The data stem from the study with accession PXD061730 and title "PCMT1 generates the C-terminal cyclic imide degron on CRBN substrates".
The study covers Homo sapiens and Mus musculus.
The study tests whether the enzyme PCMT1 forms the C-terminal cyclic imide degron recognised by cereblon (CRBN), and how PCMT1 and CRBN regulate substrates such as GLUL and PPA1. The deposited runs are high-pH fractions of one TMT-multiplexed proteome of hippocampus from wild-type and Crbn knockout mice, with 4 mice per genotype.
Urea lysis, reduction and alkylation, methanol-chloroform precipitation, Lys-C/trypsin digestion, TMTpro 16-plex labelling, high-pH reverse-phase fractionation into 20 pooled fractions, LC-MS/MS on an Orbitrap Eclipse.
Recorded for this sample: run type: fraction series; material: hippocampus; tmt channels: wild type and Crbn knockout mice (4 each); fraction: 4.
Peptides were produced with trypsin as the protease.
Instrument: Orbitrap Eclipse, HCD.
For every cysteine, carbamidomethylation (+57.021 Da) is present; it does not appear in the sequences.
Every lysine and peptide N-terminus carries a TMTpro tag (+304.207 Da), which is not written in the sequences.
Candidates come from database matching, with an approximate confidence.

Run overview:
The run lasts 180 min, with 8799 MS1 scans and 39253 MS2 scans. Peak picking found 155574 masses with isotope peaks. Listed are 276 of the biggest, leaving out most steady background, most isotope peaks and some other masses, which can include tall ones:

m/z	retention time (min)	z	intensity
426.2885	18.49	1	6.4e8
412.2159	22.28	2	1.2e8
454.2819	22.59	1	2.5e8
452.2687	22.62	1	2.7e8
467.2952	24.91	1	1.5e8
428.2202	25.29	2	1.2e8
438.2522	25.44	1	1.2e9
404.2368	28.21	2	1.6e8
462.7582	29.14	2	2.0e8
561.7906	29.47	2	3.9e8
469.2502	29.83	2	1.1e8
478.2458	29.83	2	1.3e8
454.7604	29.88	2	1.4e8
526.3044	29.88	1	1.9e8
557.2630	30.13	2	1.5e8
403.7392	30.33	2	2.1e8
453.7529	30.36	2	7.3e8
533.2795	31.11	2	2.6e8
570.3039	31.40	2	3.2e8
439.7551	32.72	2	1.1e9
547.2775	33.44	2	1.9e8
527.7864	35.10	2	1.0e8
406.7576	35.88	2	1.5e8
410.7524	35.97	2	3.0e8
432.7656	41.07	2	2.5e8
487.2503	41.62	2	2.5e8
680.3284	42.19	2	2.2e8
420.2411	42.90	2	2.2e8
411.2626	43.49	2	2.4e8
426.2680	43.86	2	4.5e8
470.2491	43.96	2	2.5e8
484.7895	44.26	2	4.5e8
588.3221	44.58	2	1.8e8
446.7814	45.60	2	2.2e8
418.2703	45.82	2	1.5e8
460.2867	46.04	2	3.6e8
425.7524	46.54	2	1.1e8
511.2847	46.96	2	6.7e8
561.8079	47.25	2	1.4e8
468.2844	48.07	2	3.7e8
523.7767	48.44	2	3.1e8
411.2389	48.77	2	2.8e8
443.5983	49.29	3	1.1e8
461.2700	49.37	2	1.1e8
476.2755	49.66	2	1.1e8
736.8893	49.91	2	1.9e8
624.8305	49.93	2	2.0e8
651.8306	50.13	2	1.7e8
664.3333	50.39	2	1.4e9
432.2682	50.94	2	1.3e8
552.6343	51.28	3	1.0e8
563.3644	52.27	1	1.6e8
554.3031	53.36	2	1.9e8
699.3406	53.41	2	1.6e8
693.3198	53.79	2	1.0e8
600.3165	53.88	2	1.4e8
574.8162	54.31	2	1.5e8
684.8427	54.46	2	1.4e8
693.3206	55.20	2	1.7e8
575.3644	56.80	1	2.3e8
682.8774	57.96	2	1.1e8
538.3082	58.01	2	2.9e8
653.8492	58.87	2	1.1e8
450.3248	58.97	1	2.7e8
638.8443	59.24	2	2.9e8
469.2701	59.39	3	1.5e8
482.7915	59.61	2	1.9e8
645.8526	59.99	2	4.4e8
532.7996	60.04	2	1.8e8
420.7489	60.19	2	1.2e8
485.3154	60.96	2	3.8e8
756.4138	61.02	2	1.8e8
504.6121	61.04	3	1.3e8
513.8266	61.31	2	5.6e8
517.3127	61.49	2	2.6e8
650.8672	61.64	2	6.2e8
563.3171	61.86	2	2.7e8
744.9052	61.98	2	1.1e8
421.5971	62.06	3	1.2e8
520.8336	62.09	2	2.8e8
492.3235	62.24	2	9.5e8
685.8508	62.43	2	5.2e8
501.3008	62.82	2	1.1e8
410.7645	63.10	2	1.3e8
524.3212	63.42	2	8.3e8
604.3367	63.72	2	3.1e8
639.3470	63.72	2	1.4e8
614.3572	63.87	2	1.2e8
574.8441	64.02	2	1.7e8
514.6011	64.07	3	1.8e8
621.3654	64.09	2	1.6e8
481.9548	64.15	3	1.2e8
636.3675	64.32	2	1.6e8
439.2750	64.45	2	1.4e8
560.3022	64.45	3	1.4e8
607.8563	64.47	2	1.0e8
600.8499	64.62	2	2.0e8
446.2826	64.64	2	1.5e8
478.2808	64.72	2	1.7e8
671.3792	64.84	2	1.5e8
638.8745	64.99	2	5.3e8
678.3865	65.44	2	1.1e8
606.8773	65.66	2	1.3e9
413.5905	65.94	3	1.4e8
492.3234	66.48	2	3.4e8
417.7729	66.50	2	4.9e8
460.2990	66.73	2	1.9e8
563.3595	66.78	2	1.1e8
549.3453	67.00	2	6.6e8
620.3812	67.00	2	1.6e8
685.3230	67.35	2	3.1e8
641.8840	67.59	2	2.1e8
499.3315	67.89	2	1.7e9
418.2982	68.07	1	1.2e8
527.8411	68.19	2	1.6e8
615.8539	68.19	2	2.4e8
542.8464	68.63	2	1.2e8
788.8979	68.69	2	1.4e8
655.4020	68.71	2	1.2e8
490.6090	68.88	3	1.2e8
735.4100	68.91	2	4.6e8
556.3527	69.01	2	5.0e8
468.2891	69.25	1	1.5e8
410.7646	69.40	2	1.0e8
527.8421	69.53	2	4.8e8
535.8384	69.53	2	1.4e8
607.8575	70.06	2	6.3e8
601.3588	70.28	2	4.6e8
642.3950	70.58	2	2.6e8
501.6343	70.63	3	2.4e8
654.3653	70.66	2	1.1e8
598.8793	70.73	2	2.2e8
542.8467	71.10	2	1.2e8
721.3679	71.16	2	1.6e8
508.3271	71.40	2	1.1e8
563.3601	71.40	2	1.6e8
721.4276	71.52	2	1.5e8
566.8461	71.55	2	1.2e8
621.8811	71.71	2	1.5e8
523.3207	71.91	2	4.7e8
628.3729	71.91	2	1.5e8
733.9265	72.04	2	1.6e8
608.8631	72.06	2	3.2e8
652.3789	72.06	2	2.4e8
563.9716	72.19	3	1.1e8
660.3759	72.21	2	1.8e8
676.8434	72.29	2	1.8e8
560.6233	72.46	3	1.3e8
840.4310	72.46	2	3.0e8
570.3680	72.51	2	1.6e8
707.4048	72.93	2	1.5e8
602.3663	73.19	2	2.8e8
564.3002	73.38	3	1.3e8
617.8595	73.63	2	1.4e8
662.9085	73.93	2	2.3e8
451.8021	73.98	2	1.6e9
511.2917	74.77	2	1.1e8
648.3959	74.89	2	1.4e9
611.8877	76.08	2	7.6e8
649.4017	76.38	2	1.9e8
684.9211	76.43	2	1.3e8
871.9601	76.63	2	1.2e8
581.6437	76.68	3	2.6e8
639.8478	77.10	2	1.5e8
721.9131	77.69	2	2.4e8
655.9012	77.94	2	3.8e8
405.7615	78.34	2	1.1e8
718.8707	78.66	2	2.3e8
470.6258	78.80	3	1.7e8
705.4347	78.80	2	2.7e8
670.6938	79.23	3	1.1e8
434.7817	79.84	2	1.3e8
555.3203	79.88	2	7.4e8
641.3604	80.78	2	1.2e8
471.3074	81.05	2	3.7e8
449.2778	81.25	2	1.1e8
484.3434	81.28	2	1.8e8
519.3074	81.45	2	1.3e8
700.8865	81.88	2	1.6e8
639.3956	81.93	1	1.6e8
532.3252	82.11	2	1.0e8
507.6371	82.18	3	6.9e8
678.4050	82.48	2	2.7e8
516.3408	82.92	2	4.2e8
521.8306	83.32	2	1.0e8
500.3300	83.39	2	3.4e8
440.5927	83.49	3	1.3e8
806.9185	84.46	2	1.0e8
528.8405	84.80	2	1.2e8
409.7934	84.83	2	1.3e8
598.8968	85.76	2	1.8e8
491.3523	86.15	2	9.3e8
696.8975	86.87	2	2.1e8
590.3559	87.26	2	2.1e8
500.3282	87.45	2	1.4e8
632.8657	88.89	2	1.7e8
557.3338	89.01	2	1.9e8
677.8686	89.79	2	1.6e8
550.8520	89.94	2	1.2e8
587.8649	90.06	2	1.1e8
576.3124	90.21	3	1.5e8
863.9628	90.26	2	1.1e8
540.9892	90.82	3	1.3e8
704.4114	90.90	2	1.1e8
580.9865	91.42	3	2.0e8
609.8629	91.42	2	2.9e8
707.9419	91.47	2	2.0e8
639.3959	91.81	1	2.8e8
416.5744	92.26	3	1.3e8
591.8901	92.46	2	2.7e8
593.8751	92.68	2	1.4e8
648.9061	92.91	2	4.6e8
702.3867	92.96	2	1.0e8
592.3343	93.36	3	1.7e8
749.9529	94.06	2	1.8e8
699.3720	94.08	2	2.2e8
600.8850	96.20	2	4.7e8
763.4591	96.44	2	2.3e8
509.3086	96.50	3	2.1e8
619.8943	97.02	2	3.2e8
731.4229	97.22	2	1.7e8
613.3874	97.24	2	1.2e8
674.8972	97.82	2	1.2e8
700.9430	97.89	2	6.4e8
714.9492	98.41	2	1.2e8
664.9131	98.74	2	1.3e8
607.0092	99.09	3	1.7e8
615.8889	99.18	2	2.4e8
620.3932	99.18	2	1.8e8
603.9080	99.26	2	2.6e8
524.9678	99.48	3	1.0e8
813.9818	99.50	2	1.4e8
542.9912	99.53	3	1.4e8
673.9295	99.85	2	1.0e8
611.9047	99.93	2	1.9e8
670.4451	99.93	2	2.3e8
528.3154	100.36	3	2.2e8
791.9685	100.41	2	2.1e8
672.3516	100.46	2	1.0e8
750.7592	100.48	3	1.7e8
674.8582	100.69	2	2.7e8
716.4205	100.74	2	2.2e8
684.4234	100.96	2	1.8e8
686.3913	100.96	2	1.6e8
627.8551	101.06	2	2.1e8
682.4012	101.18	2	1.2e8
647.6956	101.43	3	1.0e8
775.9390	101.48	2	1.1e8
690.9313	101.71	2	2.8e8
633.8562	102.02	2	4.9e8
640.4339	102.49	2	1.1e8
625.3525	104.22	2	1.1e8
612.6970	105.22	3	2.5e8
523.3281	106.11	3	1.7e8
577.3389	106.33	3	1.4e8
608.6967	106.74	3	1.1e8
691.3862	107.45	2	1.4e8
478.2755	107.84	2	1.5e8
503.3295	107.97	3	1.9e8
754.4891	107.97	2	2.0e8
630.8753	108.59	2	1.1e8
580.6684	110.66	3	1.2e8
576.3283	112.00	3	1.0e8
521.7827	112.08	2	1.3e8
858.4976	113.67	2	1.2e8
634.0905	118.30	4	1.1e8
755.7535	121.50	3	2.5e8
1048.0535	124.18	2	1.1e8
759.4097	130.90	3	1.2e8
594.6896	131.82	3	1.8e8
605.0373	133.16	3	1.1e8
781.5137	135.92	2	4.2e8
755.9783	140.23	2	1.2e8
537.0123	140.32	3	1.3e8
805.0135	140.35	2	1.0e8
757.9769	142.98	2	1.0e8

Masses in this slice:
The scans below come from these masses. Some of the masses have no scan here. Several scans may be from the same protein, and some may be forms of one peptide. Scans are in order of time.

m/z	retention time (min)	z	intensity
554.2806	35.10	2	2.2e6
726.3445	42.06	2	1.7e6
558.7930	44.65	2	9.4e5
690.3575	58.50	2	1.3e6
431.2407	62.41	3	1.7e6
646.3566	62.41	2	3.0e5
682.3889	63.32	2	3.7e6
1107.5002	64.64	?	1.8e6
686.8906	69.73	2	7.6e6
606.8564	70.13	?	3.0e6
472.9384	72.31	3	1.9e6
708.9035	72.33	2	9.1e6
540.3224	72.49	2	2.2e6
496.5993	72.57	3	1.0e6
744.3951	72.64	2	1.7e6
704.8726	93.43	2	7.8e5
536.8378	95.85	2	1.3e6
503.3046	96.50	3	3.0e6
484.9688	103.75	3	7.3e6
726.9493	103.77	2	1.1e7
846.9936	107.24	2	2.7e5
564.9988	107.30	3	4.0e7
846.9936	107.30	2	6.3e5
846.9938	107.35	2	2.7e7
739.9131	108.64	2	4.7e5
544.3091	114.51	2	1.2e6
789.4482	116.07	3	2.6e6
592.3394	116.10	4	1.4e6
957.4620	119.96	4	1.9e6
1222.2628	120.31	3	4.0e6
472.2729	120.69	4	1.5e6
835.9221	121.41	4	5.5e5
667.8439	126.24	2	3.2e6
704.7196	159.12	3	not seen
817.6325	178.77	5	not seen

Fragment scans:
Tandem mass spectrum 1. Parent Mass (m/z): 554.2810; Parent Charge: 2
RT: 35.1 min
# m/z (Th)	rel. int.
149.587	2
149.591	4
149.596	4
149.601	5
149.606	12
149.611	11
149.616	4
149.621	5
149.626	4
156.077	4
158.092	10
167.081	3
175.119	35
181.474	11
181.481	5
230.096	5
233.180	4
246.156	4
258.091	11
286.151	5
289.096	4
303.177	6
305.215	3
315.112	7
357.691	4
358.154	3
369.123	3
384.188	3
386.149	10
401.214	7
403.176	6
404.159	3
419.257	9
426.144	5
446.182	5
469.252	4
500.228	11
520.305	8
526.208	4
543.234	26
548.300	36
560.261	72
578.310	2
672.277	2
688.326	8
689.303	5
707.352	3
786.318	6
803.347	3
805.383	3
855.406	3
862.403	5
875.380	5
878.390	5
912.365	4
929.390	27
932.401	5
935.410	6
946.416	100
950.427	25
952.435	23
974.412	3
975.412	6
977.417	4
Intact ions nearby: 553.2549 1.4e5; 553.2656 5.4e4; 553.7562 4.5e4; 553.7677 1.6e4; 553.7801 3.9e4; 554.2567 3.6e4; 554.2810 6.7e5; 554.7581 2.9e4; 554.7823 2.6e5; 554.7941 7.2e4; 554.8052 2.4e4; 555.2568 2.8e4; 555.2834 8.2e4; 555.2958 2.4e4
Fragment assignments:
175.119	y1
246.156	y2
303.177	y3
560.261	y5
689.303	y6
419.257	b1
548.300	b2
805.383	b4
862.403	b5
158.092	y1-NH3
286.151	y3-NH3
446.182	y4-NH3
543.234	y5-NH3
672.277	y6-NH3
520.305	a2
289.096	CGA internal
315.112	PCG internal
386.149	PCGA internal
305.215	cleaved tag
What it could be:
  NEPCGAR (confidence 0.99)

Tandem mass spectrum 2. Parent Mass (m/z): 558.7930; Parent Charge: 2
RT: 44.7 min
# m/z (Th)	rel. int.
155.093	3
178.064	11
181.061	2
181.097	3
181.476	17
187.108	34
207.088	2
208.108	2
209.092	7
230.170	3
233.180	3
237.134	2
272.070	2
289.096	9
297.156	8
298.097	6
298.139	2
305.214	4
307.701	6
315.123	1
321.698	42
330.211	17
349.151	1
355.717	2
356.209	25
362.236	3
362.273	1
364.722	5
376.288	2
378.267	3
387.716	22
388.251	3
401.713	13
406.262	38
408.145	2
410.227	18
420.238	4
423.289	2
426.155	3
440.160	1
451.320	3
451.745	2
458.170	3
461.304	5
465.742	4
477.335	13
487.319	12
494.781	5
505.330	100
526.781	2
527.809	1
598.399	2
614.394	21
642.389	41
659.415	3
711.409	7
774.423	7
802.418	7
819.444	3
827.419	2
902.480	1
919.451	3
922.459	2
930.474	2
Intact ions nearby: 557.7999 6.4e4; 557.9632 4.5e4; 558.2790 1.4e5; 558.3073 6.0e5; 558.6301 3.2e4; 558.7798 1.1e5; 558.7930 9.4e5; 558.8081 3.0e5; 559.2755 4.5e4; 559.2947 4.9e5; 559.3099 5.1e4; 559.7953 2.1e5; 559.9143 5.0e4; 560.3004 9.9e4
Fragment assignments:
187.108	y2
406.262	b1
505.330	b2
642.389	b3
802.418	b4
401.713	b4 2+
930.474	b5
465.742	b5 2+
297.156	y3-H2O
298.139	y3-NH3
458.170	y4-NH3
487.319	b2-H2O
378.267	a1
477.335	a2
614.394	a3
774.423	a4
902.480	a5
237.134	VH internal
289.096	CQ internal
298.097	HC internal
426.155	HCQ internal
305.214	cleaved tag
What it could be:
  TVHCQPA (confidence 0.90)

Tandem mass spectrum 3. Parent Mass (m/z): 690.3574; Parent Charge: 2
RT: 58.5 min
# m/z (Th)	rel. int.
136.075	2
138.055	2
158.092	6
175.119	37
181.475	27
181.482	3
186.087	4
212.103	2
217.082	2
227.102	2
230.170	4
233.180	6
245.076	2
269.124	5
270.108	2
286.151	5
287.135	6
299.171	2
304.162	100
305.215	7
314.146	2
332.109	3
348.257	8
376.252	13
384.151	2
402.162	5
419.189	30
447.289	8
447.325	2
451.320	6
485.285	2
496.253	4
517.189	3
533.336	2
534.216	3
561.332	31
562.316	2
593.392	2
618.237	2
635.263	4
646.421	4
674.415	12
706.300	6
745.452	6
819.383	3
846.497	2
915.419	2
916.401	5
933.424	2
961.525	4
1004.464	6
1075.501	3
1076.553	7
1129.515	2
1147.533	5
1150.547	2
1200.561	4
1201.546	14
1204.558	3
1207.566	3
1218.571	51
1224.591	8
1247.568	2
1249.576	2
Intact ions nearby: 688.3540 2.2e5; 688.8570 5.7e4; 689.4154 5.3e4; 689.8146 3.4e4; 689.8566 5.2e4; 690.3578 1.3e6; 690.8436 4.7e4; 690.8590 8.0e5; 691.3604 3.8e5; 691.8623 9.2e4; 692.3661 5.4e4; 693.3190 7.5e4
Fragment assignments:
175.119	y1
304.162	y2
419.189	y3
534.216	y4
635.263	y5
706.300	y6
819.383	y7
933.424	y8
1004.464	y9
376.252	b1
447.289	b2
561.332	b3
674.415	b4
745.452	b5
846.497	b6
961.525	b7
1076.553	b8
158.092	y1-NH3
286.151	y2-H2O
287.135	y2-NH3
402.162	y3-NH3
517.189	y4-NH3
618.237	y5-NH3
915.419	y8-H2O
916.401	y8-NH3
348.257	a1
533.336	a3
646.421	a4
186.087	AN internal
217.082	TD internal
245.076	DE internal
299.171	ANI internal
332.109	TDD internal
305.215	cleaved tag
What it could be:
  AANIATDDER (confidence 0.99)

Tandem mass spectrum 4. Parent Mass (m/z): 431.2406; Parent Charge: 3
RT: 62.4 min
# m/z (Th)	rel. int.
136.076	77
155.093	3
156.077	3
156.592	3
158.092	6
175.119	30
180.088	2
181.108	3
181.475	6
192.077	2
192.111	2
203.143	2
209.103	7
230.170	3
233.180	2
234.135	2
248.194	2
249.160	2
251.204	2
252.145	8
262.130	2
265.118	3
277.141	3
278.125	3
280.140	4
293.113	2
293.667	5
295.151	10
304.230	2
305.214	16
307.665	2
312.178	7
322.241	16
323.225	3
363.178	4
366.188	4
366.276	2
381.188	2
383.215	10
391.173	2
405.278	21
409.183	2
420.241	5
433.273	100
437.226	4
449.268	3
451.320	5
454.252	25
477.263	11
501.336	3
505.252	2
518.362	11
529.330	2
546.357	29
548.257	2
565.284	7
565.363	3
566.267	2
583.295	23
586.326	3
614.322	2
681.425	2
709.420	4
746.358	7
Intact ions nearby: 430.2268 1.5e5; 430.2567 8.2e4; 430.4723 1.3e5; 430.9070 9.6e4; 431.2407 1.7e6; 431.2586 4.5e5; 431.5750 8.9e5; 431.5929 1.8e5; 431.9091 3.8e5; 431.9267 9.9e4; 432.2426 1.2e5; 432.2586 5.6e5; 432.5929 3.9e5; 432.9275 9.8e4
Fragment assignments:
175.119	y1
312.178	y2
156.592	y2 2+
383.215	y3
192.111	y3 2+
454.252	y4
583.295	y5
746.358	y6
433.273	b1
546.357	b2
709.420	b3
158.092	y1-NH3
295.151	y2-NH3
366.188	y3-NH3
437.226	y4-NH3
565.284	y5-H2O
566.267	y5-NH3
529.330	b2-NH3
405.278	a1
518.362	a2
681.425	a3
181.108	AH-CO internal
209.103	AH internal
265.118	YE-CO internal
280.140	AAH internal
293.113	YE internal
409.183	EAAH internal
136.076	imm Y
305.214	cleaved tag
What it could be:
  QLYEAAHR (confidence 0.99)

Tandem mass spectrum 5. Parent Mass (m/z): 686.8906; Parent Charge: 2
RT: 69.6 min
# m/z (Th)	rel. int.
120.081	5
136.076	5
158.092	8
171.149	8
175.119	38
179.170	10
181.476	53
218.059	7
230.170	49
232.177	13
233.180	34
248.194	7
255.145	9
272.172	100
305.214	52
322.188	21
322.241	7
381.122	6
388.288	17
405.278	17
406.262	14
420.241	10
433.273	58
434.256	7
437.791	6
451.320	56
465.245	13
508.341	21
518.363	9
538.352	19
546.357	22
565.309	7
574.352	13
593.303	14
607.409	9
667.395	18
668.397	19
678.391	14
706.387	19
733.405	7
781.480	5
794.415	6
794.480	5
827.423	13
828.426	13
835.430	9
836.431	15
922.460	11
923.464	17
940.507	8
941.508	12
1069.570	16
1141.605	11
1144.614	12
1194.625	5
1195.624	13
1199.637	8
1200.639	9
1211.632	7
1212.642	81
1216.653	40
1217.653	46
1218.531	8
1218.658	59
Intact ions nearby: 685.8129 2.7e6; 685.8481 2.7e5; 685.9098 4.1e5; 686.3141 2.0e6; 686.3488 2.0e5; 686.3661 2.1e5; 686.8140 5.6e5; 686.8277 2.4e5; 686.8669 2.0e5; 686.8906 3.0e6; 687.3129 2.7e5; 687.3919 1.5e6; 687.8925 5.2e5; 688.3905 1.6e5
Fragment assignments:
451.320	y1
940.507	y5
433.273	b2
922.460	b6
405.278	a2
678.391	prec-NH3 2+
305.214	cleaved tag
What it could be:
  GAQM[Oxidation]VDK (confidence 0.30)
  GADRMSK (confidence 0.10)
More than one peptide fits the precursor and some of the fragments.

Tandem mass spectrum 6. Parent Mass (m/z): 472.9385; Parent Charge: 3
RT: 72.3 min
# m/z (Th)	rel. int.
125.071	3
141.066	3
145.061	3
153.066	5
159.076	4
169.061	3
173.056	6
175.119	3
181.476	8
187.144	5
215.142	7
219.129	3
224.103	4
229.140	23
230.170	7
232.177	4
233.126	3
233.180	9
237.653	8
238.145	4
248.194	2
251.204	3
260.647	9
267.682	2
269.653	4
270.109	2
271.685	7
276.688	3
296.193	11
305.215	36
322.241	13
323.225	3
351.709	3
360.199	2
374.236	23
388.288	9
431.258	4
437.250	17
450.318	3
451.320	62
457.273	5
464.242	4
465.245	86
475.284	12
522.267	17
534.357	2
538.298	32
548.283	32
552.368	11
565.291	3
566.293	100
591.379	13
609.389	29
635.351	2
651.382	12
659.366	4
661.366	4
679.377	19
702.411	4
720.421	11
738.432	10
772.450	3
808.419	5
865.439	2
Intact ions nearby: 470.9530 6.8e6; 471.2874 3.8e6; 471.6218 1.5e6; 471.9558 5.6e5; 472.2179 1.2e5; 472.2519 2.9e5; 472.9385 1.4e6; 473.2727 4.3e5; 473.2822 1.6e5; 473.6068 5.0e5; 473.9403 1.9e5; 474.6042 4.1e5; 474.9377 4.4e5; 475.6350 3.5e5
Fragment assignments:
451.320	y1
552.368	y2
276.688	y2 2+
609.389	y3
738.432	y4
465.245	b1
566.293	b2
679.377	b3
808.419	b4
865.439	b5
534.357	y2-H2O
267.682	y2-H2O 2+
591.379	y3-H2O
296.193	y3-H2O 2+
720.421	y4-H2O
548.283	b2-H2O
661.366	b3-H2O
437.250	a1
538.298	a2
651.382	a3
141.066	GT-H2O internal
159.076	GT internal
305.215	cleaved tag
What it could be:
  CTLEGTK (confidence 0.99)

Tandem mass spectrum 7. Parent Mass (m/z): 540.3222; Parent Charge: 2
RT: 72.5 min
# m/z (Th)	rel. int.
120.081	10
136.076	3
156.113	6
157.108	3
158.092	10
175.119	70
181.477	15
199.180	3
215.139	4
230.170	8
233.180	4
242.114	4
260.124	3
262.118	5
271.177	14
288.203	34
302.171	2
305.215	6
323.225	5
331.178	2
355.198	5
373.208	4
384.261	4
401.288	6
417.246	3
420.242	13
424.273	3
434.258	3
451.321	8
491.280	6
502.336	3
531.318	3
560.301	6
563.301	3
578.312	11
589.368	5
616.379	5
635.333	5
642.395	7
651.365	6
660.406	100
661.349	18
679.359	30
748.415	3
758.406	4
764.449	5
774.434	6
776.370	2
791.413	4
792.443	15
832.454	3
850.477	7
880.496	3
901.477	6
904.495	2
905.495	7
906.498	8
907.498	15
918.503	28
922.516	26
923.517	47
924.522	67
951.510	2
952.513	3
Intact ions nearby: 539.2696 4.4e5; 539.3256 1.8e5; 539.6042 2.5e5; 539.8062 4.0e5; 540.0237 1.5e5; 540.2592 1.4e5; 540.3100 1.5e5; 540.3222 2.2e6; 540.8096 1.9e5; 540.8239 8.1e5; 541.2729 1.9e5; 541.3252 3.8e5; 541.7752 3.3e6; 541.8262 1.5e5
Fragment assignments:
175.119	y1
288.203	y2
401.288	y3
502.336	y4
589.368	y5
660.406	y6
420.242	b1
491.280	b2
578.312	b3
679.359	b4
792.443	b5
157.108	y1-H2O
158.092	y1-NH3
271.177	y2-NH3
384.261	y3-NH3
642.395	y6-H2O
560.301	b3-H2O
661.349	b4-H2O
774.434	b5-H2O
651.365	a4
764.449	a5
531.318	prec-H2O 2+
215.139	TL internal
242.114	AST-H2O internal
260.124	AST internal
302.171	STL internal
373.208	ASTL internal
305.215	cleaved tag
What it could be:
  DASTLIR (confidence 0.99)

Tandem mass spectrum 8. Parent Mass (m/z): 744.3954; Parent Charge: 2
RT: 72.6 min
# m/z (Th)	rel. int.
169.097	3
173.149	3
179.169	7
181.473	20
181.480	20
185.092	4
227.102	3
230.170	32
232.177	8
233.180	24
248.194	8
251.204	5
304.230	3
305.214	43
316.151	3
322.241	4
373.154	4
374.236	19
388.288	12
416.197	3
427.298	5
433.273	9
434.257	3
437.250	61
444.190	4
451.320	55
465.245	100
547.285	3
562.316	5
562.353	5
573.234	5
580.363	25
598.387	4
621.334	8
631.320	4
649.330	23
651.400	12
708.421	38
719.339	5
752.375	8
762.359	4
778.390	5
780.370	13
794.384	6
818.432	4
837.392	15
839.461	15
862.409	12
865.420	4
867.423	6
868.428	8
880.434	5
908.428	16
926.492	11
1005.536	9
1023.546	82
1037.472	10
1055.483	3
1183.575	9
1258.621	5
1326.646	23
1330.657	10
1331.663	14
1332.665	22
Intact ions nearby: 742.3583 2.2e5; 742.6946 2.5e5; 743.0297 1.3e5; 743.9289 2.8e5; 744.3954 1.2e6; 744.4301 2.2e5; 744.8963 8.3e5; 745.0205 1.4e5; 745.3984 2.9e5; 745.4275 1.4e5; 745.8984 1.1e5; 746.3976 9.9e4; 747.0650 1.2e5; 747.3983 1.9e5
Fragment assignments:
451.320	y1
580.363	y2
651.400	y3
708.421	y4
839.461	y5
926.492	y6
1023.546	y7
465.245	b1
649.330	b3
780.370	b4
837.392	b5
908.428	b6
1037.472	b7
562.353	y2-H2O
1005.536	y7-H2O
631.320	b3-H2O
762.359	b4-H2O
437.250	a1
621.334	a3
752.375	a4
880.434	a6
185.092	PS internal
373.154	PSMG internal
444.190	PSMGA internal
573.234	PSMGAE internal
305.214	cleaved tag
What it could be:
  CPSMGAEK (confidence 0.99)

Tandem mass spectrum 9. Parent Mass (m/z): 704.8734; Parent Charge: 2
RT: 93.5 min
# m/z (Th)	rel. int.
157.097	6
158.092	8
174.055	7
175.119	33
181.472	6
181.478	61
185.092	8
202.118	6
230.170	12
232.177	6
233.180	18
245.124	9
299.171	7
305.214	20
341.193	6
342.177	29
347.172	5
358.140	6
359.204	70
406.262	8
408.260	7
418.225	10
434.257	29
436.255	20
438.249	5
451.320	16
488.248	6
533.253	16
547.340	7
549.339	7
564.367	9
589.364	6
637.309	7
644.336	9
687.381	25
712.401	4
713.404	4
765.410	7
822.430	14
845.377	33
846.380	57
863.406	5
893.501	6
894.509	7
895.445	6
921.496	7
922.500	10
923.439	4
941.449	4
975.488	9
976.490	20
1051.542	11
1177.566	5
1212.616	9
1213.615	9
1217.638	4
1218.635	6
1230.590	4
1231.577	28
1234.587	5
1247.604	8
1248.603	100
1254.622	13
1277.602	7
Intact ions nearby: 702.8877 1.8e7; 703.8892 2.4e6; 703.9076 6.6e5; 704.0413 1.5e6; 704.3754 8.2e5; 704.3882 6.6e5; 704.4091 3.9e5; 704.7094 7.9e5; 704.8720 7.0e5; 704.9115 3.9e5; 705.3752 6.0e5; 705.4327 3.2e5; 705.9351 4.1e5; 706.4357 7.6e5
Fragment assignments:
175.119	y1
359.204	y3
488.248	y4
644.336	y6
975.488	y8
434.257	b1
547.340	b2
765.410	b3
822.430	b4
921.496	b5
158.092	y1-NH3
245.124	y2-NH3
341.193	y3-H2O
342.177	y3-NH3
845.377	y7-NH3
406.262	a1
893.501	a5
305.214	cleaved tag
What it could be:
  EIW[Dioxidation]GVEPSR (confidence 0.90)

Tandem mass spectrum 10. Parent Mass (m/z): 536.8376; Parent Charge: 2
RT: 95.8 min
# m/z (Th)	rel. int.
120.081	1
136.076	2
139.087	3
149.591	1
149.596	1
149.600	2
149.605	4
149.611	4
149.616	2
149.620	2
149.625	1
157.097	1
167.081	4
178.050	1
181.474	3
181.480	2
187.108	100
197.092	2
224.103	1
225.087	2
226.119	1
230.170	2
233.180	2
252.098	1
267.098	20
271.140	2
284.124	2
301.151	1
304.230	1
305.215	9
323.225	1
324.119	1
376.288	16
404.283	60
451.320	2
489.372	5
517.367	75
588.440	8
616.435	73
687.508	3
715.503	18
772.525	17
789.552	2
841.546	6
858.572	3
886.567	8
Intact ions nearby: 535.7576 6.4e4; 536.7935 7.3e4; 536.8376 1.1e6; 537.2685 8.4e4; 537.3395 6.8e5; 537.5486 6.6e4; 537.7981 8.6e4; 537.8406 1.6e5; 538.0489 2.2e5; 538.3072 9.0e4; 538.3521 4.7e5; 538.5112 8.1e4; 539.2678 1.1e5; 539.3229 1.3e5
Fragment assignments:
187.108	y2
301.151	y3
404.283	b1
517.367	b2
616.435	b3
715.503	b4
772.525	b5
886.567	b6
284.124	y3-NH3
376.288	a1
489.372	a2
588.440	a3
687.508	a4
858.572	a6
157.097	VG internal
271.140	VGN internal
305.215	cleaved tag
What it could be:
  VIVVGNPA (confidence 0.98)

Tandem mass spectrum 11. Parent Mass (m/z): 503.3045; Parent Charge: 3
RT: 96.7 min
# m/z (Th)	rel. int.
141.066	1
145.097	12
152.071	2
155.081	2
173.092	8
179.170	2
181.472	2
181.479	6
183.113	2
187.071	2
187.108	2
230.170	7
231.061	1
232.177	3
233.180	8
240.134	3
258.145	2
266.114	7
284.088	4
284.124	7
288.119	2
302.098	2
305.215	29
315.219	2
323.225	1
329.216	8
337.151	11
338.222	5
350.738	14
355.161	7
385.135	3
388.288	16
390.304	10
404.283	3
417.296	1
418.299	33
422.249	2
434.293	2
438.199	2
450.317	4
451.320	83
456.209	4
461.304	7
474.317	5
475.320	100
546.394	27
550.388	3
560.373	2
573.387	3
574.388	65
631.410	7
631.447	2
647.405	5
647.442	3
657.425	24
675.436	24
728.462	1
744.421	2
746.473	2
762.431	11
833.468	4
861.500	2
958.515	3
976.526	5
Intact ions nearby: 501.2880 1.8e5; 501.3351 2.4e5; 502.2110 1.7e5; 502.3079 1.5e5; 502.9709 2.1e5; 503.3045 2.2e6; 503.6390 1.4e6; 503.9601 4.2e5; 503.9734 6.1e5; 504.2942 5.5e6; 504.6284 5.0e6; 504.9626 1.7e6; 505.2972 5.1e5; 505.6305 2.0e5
Fragment assignments: no ion series assigned
What it could be: no reliable match

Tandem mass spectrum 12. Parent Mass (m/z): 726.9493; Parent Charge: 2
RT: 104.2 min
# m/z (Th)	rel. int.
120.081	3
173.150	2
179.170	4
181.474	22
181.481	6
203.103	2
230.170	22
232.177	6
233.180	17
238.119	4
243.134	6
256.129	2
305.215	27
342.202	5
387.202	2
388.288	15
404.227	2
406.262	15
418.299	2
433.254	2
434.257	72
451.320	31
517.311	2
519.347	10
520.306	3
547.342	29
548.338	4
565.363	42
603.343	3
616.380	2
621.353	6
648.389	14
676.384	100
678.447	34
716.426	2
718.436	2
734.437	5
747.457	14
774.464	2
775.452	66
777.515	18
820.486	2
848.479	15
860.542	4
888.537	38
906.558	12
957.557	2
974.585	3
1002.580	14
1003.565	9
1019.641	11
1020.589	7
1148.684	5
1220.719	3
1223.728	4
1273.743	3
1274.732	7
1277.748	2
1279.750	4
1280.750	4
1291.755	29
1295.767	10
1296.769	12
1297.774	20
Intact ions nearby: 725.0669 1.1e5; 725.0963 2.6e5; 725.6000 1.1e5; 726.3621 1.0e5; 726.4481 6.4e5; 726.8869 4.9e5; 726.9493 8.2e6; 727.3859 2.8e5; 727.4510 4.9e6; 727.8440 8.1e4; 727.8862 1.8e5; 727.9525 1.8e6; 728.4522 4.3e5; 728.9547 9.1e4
Fragment assignments:
451.320	y1
565.363	y2
678.447	y3
777.515	y4
906.558	y5
1019.641	y6
434.257	b1
547.342	b2
676.384	b3
775.452	b4
888.537	b5
1002.580	b6
548.338	y2-NH3
406.262	a1
519.347	a2
648.389	a3
747.457	a4
860.542	a5
974.585	a6
718.436	prec-NH3 2+
243.134	IE internal
342.202	IEV internal
305.215	cleaved tag
What it could be:
  EIEVLNK (confidence 0.99)

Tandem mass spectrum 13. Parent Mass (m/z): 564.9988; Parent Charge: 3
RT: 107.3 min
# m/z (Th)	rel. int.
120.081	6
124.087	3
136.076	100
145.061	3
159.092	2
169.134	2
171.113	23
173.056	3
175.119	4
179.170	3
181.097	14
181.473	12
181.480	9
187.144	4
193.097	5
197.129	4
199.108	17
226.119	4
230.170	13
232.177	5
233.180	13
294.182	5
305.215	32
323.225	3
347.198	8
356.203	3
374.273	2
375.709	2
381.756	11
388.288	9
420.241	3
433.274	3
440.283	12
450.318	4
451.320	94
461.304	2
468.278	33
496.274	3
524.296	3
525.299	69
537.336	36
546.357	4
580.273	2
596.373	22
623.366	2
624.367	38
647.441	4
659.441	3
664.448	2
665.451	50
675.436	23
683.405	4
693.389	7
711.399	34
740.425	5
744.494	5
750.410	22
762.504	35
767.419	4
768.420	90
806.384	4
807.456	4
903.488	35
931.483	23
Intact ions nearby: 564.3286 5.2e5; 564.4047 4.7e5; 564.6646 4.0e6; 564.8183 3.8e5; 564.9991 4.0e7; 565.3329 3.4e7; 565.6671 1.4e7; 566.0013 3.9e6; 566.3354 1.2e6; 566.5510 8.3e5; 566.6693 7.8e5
Fragment assignments:
451.320	y1
665.451	y3
762.504	y4
381.756	y4 2+
468.278	b1
525.299	b2
624.367	b3
711.399	b4
768.420	b5
931.483	b6
647.441	y3-H2O
744.494	y4-H2O
693.389	b4-H2O
750.410	b5-H2O
440.283	a1
596.373	a3
683.405	a4
740.425	a5
903.488	a6
145.061	SG internal
171.113	PT-CO internal
181.097	PT-H2O internal
199.108	PT internal
136.076	imm Y
305.215	cleaved tag
What it could be:
  YGVSGYPTLK (confidence 0.99)

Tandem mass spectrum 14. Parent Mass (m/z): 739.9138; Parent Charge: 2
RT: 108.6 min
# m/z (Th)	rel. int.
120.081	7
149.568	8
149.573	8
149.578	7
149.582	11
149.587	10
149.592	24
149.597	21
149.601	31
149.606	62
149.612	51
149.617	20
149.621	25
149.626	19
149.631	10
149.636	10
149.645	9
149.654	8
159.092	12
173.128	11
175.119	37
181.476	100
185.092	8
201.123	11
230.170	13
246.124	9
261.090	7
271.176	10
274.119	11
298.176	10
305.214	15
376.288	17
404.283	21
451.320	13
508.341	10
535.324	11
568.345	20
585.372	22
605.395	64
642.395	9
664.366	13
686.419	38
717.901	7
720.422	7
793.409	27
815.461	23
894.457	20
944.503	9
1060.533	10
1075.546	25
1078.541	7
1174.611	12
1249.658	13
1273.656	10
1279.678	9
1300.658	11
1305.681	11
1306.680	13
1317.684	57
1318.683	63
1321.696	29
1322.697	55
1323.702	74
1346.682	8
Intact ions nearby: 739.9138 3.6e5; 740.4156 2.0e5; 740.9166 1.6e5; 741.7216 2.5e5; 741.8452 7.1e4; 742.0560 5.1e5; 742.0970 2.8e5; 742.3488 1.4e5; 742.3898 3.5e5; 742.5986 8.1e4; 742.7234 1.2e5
Fragment assignments:
175.119	y1
585.372	y5
686.419	y6
815.461	y7
944.503	y8
1075.546	y9
404.283	b1
535.324	b2
664.366	b3
793.409	b4
894.457	b5
1078.541	b7
271.176	y2-NH3
568.345	y5-NH3
1060.533	b7-H2O
376.288	a1
298.176	PSI internal
305.214	cleaved tag
What it could be:
  VMEETPSILR (confidence 0.99)

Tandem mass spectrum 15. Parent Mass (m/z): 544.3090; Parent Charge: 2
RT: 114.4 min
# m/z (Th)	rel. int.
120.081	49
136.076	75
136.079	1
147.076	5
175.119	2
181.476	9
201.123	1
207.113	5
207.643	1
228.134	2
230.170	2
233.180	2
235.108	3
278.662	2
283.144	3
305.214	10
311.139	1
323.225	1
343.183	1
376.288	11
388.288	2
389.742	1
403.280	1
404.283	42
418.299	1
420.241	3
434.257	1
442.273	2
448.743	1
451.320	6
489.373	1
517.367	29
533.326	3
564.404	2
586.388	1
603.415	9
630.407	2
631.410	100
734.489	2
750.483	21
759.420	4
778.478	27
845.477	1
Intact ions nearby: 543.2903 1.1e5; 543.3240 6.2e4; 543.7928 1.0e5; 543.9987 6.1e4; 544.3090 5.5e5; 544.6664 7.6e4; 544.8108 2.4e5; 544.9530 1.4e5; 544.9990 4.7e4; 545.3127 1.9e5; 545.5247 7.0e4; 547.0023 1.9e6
Fragment assignments:
147.076	y2
404.283	b1
517.367	b2
631.410	b3
778.478	b4
376.288	a1
489.373	a2
603.415	a3
750.483	a4
207.113	YA-CO internal
228.134	IN internal
235.108	YA internal
283.144	FY-CO internal
311.139	FY internal
120.081	imm F
136.076	imm Y
305.214	cleaved tag
What it could be:
  VINFYAG (confidence 0.90)

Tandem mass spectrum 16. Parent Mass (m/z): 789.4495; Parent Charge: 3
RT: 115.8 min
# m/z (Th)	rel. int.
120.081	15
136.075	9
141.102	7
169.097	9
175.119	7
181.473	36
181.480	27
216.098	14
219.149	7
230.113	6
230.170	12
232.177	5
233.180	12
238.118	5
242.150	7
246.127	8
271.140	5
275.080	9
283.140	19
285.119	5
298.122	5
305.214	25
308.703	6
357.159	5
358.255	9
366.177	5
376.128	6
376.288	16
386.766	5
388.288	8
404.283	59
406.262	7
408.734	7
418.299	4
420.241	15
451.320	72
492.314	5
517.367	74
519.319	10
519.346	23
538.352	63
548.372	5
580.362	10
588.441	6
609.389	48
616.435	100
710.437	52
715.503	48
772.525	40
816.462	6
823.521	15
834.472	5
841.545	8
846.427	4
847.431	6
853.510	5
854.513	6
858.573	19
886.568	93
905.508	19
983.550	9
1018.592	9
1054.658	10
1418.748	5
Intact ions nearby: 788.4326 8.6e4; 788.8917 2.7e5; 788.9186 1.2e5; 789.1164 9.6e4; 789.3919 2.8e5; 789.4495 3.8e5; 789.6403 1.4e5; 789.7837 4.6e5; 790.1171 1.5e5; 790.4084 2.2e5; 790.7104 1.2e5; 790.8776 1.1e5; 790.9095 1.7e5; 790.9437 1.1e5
Relative to scan 10, this peptide measures about 1293.67 Da heavier. Shared peaks include that scan's b1, b2, b3, b4, b5 and b6.
Fragment assignments:
451.320	y1
538.352	y2
609.389	y3
710.437	y4
823.521	y5
983.550	y6
404.283	b1
517.367	b2
616.435	b3
715.503	b4
772.525	b5
886.568	b6
1054.658	b8
376.288	a1
588.441	a3
858.573	a6
141.102	PA-CO internal
169.097	PA internal
216.098	NT internal
271.140	VGN internal
275.080	NC internal
283.140	NPA internal
376.128	TNC internal
305.214	cleaved tag
What it could be:
  VIVVGNPANTNCLTASK (confidence 0.99)

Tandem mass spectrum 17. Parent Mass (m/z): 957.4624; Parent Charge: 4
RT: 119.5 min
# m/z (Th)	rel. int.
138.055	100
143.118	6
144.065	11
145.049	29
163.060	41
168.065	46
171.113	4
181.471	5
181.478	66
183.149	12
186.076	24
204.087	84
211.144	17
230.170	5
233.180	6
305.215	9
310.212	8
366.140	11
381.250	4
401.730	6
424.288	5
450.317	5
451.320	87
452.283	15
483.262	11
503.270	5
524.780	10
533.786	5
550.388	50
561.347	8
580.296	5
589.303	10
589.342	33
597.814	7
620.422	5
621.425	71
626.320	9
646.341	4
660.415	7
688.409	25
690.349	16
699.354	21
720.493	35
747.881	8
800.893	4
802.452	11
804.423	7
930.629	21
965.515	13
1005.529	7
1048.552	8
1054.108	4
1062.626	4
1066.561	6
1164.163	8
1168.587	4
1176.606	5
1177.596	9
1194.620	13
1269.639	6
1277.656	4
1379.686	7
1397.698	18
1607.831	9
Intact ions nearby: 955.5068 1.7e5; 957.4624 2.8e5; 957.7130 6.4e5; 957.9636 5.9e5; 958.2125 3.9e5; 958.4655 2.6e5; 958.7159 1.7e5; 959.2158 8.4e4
Fragment assignments:
451.320	y1
550.388	y2
621.425	y3
720.493	y4
930.629	y6
452.283	b1
589.342	b2
688.409	b3
802.452	b4
401.730	b4 2+
965.515	b5
483.262	b5 2+
1066.561	b6
533.786	b6 2+
1194.620	b7
597.814	b7 2+
646.341	b8 2+
1048.552	b6-H2O
524.780	b6-H2O 2+
1176.606	b7-H2O
1177.596	b7-NH3
589.303	b7-NH3 2+
424.288	a1
561.347	a2
660.415	a3
138.055	HexNAc fragment oxonium
144.065	HexNAc fragment oxonium
168.065	HexNAc-2H2O oxonium
186.076	HexNAc-H2O oxonium
204.087	HexNAc oxonium
366.140	HexHexNAc oxonium
1062.626	Y0 2+
1164.163	Y1 2+
143.118	VA-CO internal
171.113	VA internal
183.149	PL-CO internal
211.144	PL internal
310.212	PLV internal
381.250	PLVA internal
305.215	cleaved tag
What it could be:
  FHVN[Glycan:HexNAc2Hex8]YTQPLVAVK (confidence 0.90)

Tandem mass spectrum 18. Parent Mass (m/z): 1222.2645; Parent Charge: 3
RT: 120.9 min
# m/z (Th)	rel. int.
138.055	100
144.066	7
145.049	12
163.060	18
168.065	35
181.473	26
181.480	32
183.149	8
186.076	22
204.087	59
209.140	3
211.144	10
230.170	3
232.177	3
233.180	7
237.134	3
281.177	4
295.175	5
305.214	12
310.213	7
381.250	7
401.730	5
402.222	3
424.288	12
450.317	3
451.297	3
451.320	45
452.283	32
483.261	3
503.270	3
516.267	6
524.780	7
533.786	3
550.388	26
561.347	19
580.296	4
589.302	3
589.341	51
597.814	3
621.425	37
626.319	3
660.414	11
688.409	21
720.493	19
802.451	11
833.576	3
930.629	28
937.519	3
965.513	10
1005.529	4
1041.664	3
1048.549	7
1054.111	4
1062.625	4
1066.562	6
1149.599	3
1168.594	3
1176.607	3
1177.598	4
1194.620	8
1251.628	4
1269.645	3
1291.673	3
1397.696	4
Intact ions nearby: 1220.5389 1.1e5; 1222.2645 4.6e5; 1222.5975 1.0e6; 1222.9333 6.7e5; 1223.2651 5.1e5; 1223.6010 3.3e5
Fragment assignments: no ion series assigned
What it could be: unassigned

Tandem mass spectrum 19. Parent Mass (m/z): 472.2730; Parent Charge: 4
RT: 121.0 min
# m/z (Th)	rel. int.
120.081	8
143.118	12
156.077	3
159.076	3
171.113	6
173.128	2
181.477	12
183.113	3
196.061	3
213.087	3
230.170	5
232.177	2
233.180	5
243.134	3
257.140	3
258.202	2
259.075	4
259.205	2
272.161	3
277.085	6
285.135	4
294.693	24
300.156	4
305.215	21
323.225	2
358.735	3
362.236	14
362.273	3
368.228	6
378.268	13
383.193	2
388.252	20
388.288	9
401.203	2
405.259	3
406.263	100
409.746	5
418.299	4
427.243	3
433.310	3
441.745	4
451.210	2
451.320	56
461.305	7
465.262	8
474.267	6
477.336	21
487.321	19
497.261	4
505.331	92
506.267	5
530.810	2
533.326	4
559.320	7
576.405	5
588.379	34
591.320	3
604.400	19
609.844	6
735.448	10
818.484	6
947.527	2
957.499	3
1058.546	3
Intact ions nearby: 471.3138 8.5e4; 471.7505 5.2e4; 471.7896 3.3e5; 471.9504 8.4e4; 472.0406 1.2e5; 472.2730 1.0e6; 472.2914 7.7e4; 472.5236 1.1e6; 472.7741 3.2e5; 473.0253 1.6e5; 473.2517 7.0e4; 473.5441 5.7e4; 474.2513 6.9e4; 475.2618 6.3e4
Fragment assignments:
451.320	y1
588.379	y2
294.693	y2 2+
735.448	y3
368.228	y3 2+
441.745	y4 2+
506.267	y5 2+
591.320	y7 2+
406.263	b1
505.331	b2
604.400	b3
433.310	y1-H2O
818.484	y4-CH4SO
409.746	y4-CH4SO 2+
947.527	y5-CH4SO
474.267	y5-CH4SO 2+
497.261	y5-H2O 2+
559.320	y7-CH4SO 2+
487.321	b2-H2O
378.268	a1
477.336	a2
576.405	a3
143.118	GI-CO internal
159.076	TG internal
171.113	GI internal
243.134	IE internal
257.140	FH-CO internal
259.075	EM[Oxidation]-H2O internal
272.161	TGI internal
277.085	EM[Oxidation] internal
285.135	FH internal
300.156	GIE internal
401.203	TGIE internal
120.081	imm F
305.215	cleaved tag
What it could be:
  TVVTGIEM[Oxidation]FHK (confidence 0.99)

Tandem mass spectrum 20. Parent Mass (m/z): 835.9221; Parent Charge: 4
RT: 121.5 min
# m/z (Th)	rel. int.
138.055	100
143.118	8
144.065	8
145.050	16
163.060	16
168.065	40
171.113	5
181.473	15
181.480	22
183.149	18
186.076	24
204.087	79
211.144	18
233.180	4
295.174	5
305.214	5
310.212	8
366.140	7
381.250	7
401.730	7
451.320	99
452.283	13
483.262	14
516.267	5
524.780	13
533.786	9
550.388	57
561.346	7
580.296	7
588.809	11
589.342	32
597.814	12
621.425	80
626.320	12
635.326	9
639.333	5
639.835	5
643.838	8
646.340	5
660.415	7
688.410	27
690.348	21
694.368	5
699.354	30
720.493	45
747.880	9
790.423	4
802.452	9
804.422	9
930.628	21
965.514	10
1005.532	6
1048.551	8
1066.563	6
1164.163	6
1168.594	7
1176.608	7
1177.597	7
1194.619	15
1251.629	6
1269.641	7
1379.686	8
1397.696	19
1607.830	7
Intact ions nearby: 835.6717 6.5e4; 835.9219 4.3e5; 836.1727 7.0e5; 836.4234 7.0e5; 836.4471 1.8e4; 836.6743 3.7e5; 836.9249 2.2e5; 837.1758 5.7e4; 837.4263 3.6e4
Fragment assignments: no ion series assigned
What it could be: unidentified

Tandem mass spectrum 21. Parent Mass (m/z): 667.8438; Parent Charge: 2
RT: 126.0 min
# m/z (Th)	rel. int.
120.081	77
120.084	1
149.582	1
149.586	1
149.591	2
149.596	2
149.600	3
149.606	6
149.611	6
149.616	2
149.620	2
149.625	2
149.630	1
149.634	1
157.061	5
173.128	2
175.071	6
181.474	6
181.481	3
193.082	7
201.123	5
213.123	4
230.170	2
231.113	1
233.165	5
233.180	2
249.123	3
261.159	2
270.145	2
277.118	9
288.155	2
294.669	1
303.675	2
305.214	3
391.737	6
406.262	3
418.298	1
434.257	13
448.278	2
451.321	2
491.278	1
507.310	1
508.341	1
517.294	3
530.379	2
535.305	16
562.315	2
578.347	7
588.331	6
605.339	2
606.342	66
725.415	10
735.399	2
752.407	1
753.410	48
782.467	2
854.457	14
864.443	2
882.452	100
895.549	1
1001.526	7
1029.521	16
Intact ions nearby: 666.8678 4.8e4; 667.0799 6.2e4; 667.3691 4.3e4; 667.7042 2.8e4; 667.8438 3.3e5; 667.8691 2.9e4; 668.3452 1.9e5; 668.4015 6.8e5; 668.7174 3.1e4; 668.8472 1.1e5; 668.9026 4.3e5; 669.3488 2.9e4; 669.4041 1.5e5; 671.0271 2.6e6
Fragment assignments:
193.082	y2
434.257	b1
535.305	b2
606.342	b3
753.410	b4
882.452	b5
1029.521	b6
175.071	y2-H2O
288.155	y3-H2O
517.294	b2-H2O
588.331	b3-H2O
735.399	b4-H2O
864.443	b5-H2O
406.262	a1
507.310	a2
578.347	a3
725.415	a4
854.457	a5
1001.526	a6
173.128	LS-CO internal
201.123	LS internal
233.165	FL-CO internal
249.123	FE-CO internal
261.159	FL internal
277.118	FE internal
120.081	imm F
305.214	cleaved tag
What it could be:
  ETAFEFLSS (confidence 0.99)

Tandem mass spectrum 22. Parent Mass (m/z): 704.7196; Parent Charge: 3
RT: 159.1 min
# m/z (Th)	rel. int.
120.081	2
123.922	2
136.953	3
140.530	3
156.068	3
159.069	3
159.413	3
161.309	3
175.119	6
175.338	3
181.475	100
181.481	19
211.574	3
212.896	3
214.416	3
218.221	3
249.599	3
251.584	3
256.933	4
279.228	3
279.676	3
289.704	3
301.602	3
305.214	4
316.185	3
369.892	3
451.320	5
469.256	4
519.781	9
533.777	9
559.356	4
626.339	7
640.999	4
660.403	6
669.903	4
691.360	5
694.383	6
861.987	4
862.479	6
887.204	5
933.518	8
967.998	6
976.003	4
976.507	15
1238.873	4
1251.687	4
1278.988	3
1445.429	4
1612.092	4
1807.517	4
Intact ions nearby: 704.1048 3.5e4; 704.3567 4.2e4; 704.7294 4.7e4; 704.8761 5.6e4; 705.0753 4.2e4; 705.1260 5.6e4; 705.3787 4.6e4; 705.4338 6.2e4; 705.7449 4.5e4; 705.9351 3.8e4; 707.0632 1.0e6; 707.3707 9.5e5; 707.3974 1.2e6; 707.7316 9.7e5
Fragment assignments: no ion series assigned
What it could be: unassigned

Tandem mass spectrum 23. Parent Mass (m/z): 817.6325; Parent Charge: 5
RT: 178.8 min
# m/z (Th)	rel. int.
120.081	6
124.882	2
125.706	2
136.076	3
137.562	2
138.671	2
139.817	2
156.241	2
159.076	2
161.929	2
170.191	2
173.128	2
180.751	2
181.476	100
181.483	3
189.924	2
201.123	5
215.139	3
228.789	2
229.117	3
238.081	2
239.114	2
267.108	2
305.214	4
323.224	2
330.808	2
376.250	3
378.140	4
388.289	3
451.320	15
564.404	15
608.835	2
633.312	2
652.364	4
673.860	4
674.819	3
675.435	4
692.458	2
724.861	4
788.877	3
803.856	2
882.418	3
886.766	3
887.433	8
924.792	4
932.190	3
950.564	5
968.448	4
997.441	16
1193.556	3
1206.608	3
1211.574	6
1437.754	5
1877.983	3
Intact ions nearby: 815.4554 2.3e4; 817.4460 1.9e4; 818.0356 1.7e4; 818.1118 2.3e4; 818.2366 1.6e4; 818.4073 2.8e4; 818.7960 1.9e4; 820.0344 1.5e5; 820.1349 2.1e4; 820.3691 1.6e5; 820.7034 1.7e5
Fragment assignments:
451.320	y1
564.404	y2
692.458	y3
376.250	b1
652.364	b3
882.418	b5
997.441	b6
1211.574	b8
674.819	b9 2+
788.877	b11 2+
886.766	b21 3+
675.435	y3-NH3
1193.556	b8-H2O
120.081	imm F
305.214	cleaved tag
What it could be:
  AFEDDDITHVEGSVDPIRDIEIIHEELQLK (confidence 0.90)

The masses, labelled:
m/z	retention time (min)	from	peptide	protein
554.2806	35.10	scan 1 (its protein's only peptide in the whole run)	NEPCGAR	Itga1 (rests on one peptide)
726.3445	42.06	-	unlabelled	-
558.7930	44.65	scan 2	TVHCQPA	Mcat
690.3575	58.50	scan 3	AANIATDDER	Atp1b2
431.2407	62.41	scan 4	QLYEAAHR	Mcat
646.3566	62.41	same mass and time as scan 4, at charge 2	QLYEAAHR	Mcat
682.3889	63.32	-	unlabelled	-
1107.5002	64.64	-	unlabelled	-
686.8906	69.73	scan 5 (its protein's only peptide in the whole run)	GAQM[Oxidation]VDK (only a guess)	PLEKHO2, if the peptide is right (rests on one peptide)
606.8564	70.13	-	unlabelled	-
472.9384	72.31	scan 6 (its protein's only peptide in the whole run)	CTLEGTK	Sparc (rests on one peptide)
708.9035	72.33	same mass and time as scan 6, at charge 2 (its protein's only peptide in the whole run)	CTLEGTK	Sparc (rests on one peptide)
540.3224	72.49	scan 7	DASTLIR	Camk1d
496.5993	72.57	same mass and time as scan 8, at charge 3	CPSMGAEK	Nmt1
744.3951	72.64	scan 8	CPSMGAEK	Nmt1
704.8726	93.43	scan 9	EIW[Dioxidation]GVEPSR	Pygm
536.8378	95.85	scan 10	VIVVGNPA	Mdh1
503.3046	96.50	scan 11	unlabelled	-
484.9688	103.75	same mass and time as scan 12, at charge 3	EIEVLNK	Ola1
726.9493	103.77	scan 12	EIEVLNK	Ola1
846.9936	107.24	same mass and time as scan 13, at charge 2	YGVSGYPTLK	Pdia3
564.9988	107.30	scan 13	YGVSGYPTLK	Pdia3
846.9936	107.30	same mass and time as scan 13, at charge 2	YGVSGYPTLK	Pdia3
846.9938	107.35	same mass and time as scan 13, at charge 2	YGVSGYPTLK	Pdia3
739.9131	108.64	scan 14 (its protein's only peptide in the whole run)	VMEETPSILR	Rab11fip2 (rests on one peptide)
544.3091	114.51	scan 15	VINFYAG	Atp1b2
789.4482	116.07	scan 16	VIVVGNPANTNCLTASK	Mdh1
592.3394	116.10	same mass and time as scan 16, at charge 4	VIVVGNPANTNCLTASK	Mdh1
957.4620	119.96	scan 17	FHVN[Glycan:HexNAc2Hex8]YTQPLVAVK	Atp1b2
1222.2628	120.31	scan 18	unlabelled	-
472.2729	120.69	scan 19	TVVTGIEM[Oxidation]FHK	Tufm
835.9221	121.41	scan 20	unlabelled	-
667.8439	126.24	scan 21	ETAFEFLSS	Mdh1
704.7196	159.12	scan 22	unlabelled	-
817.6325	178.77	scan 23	AFEDDDITHVEGSVDPIRDIEIIHEELQLK	Ola1

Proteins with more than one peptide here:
- Scans 2 and 4: 2 peptides of Malonyl-CoA-acyl carrier protein transacylase, mitochondrial (Mcat, Q8R3F5). These scans cover residues 87-94 and 115-121 of its 381 residues.
- Scans 3, 15 and 17: 3 peptides of Sodium/potassium-transporting ATPase subunit beta-2 (Atp1b2, P14231). These scans cover residues 185-191, 235-247 and 265-274 of its 290 residues.
- Scans 10, 16 and 21: 3 peptides of Malate dehydrogenase, cytoplasmic (Mdh1, P14152). These scans cover residues 126-142 and 325-333 of its 334 residues.
- Scans 12 and 23: 2 peptides of Obg-like ATPase 1 (Ola1, Q9CZ30). These scans cover residues 126-155 and 210-216 of its 396 residues.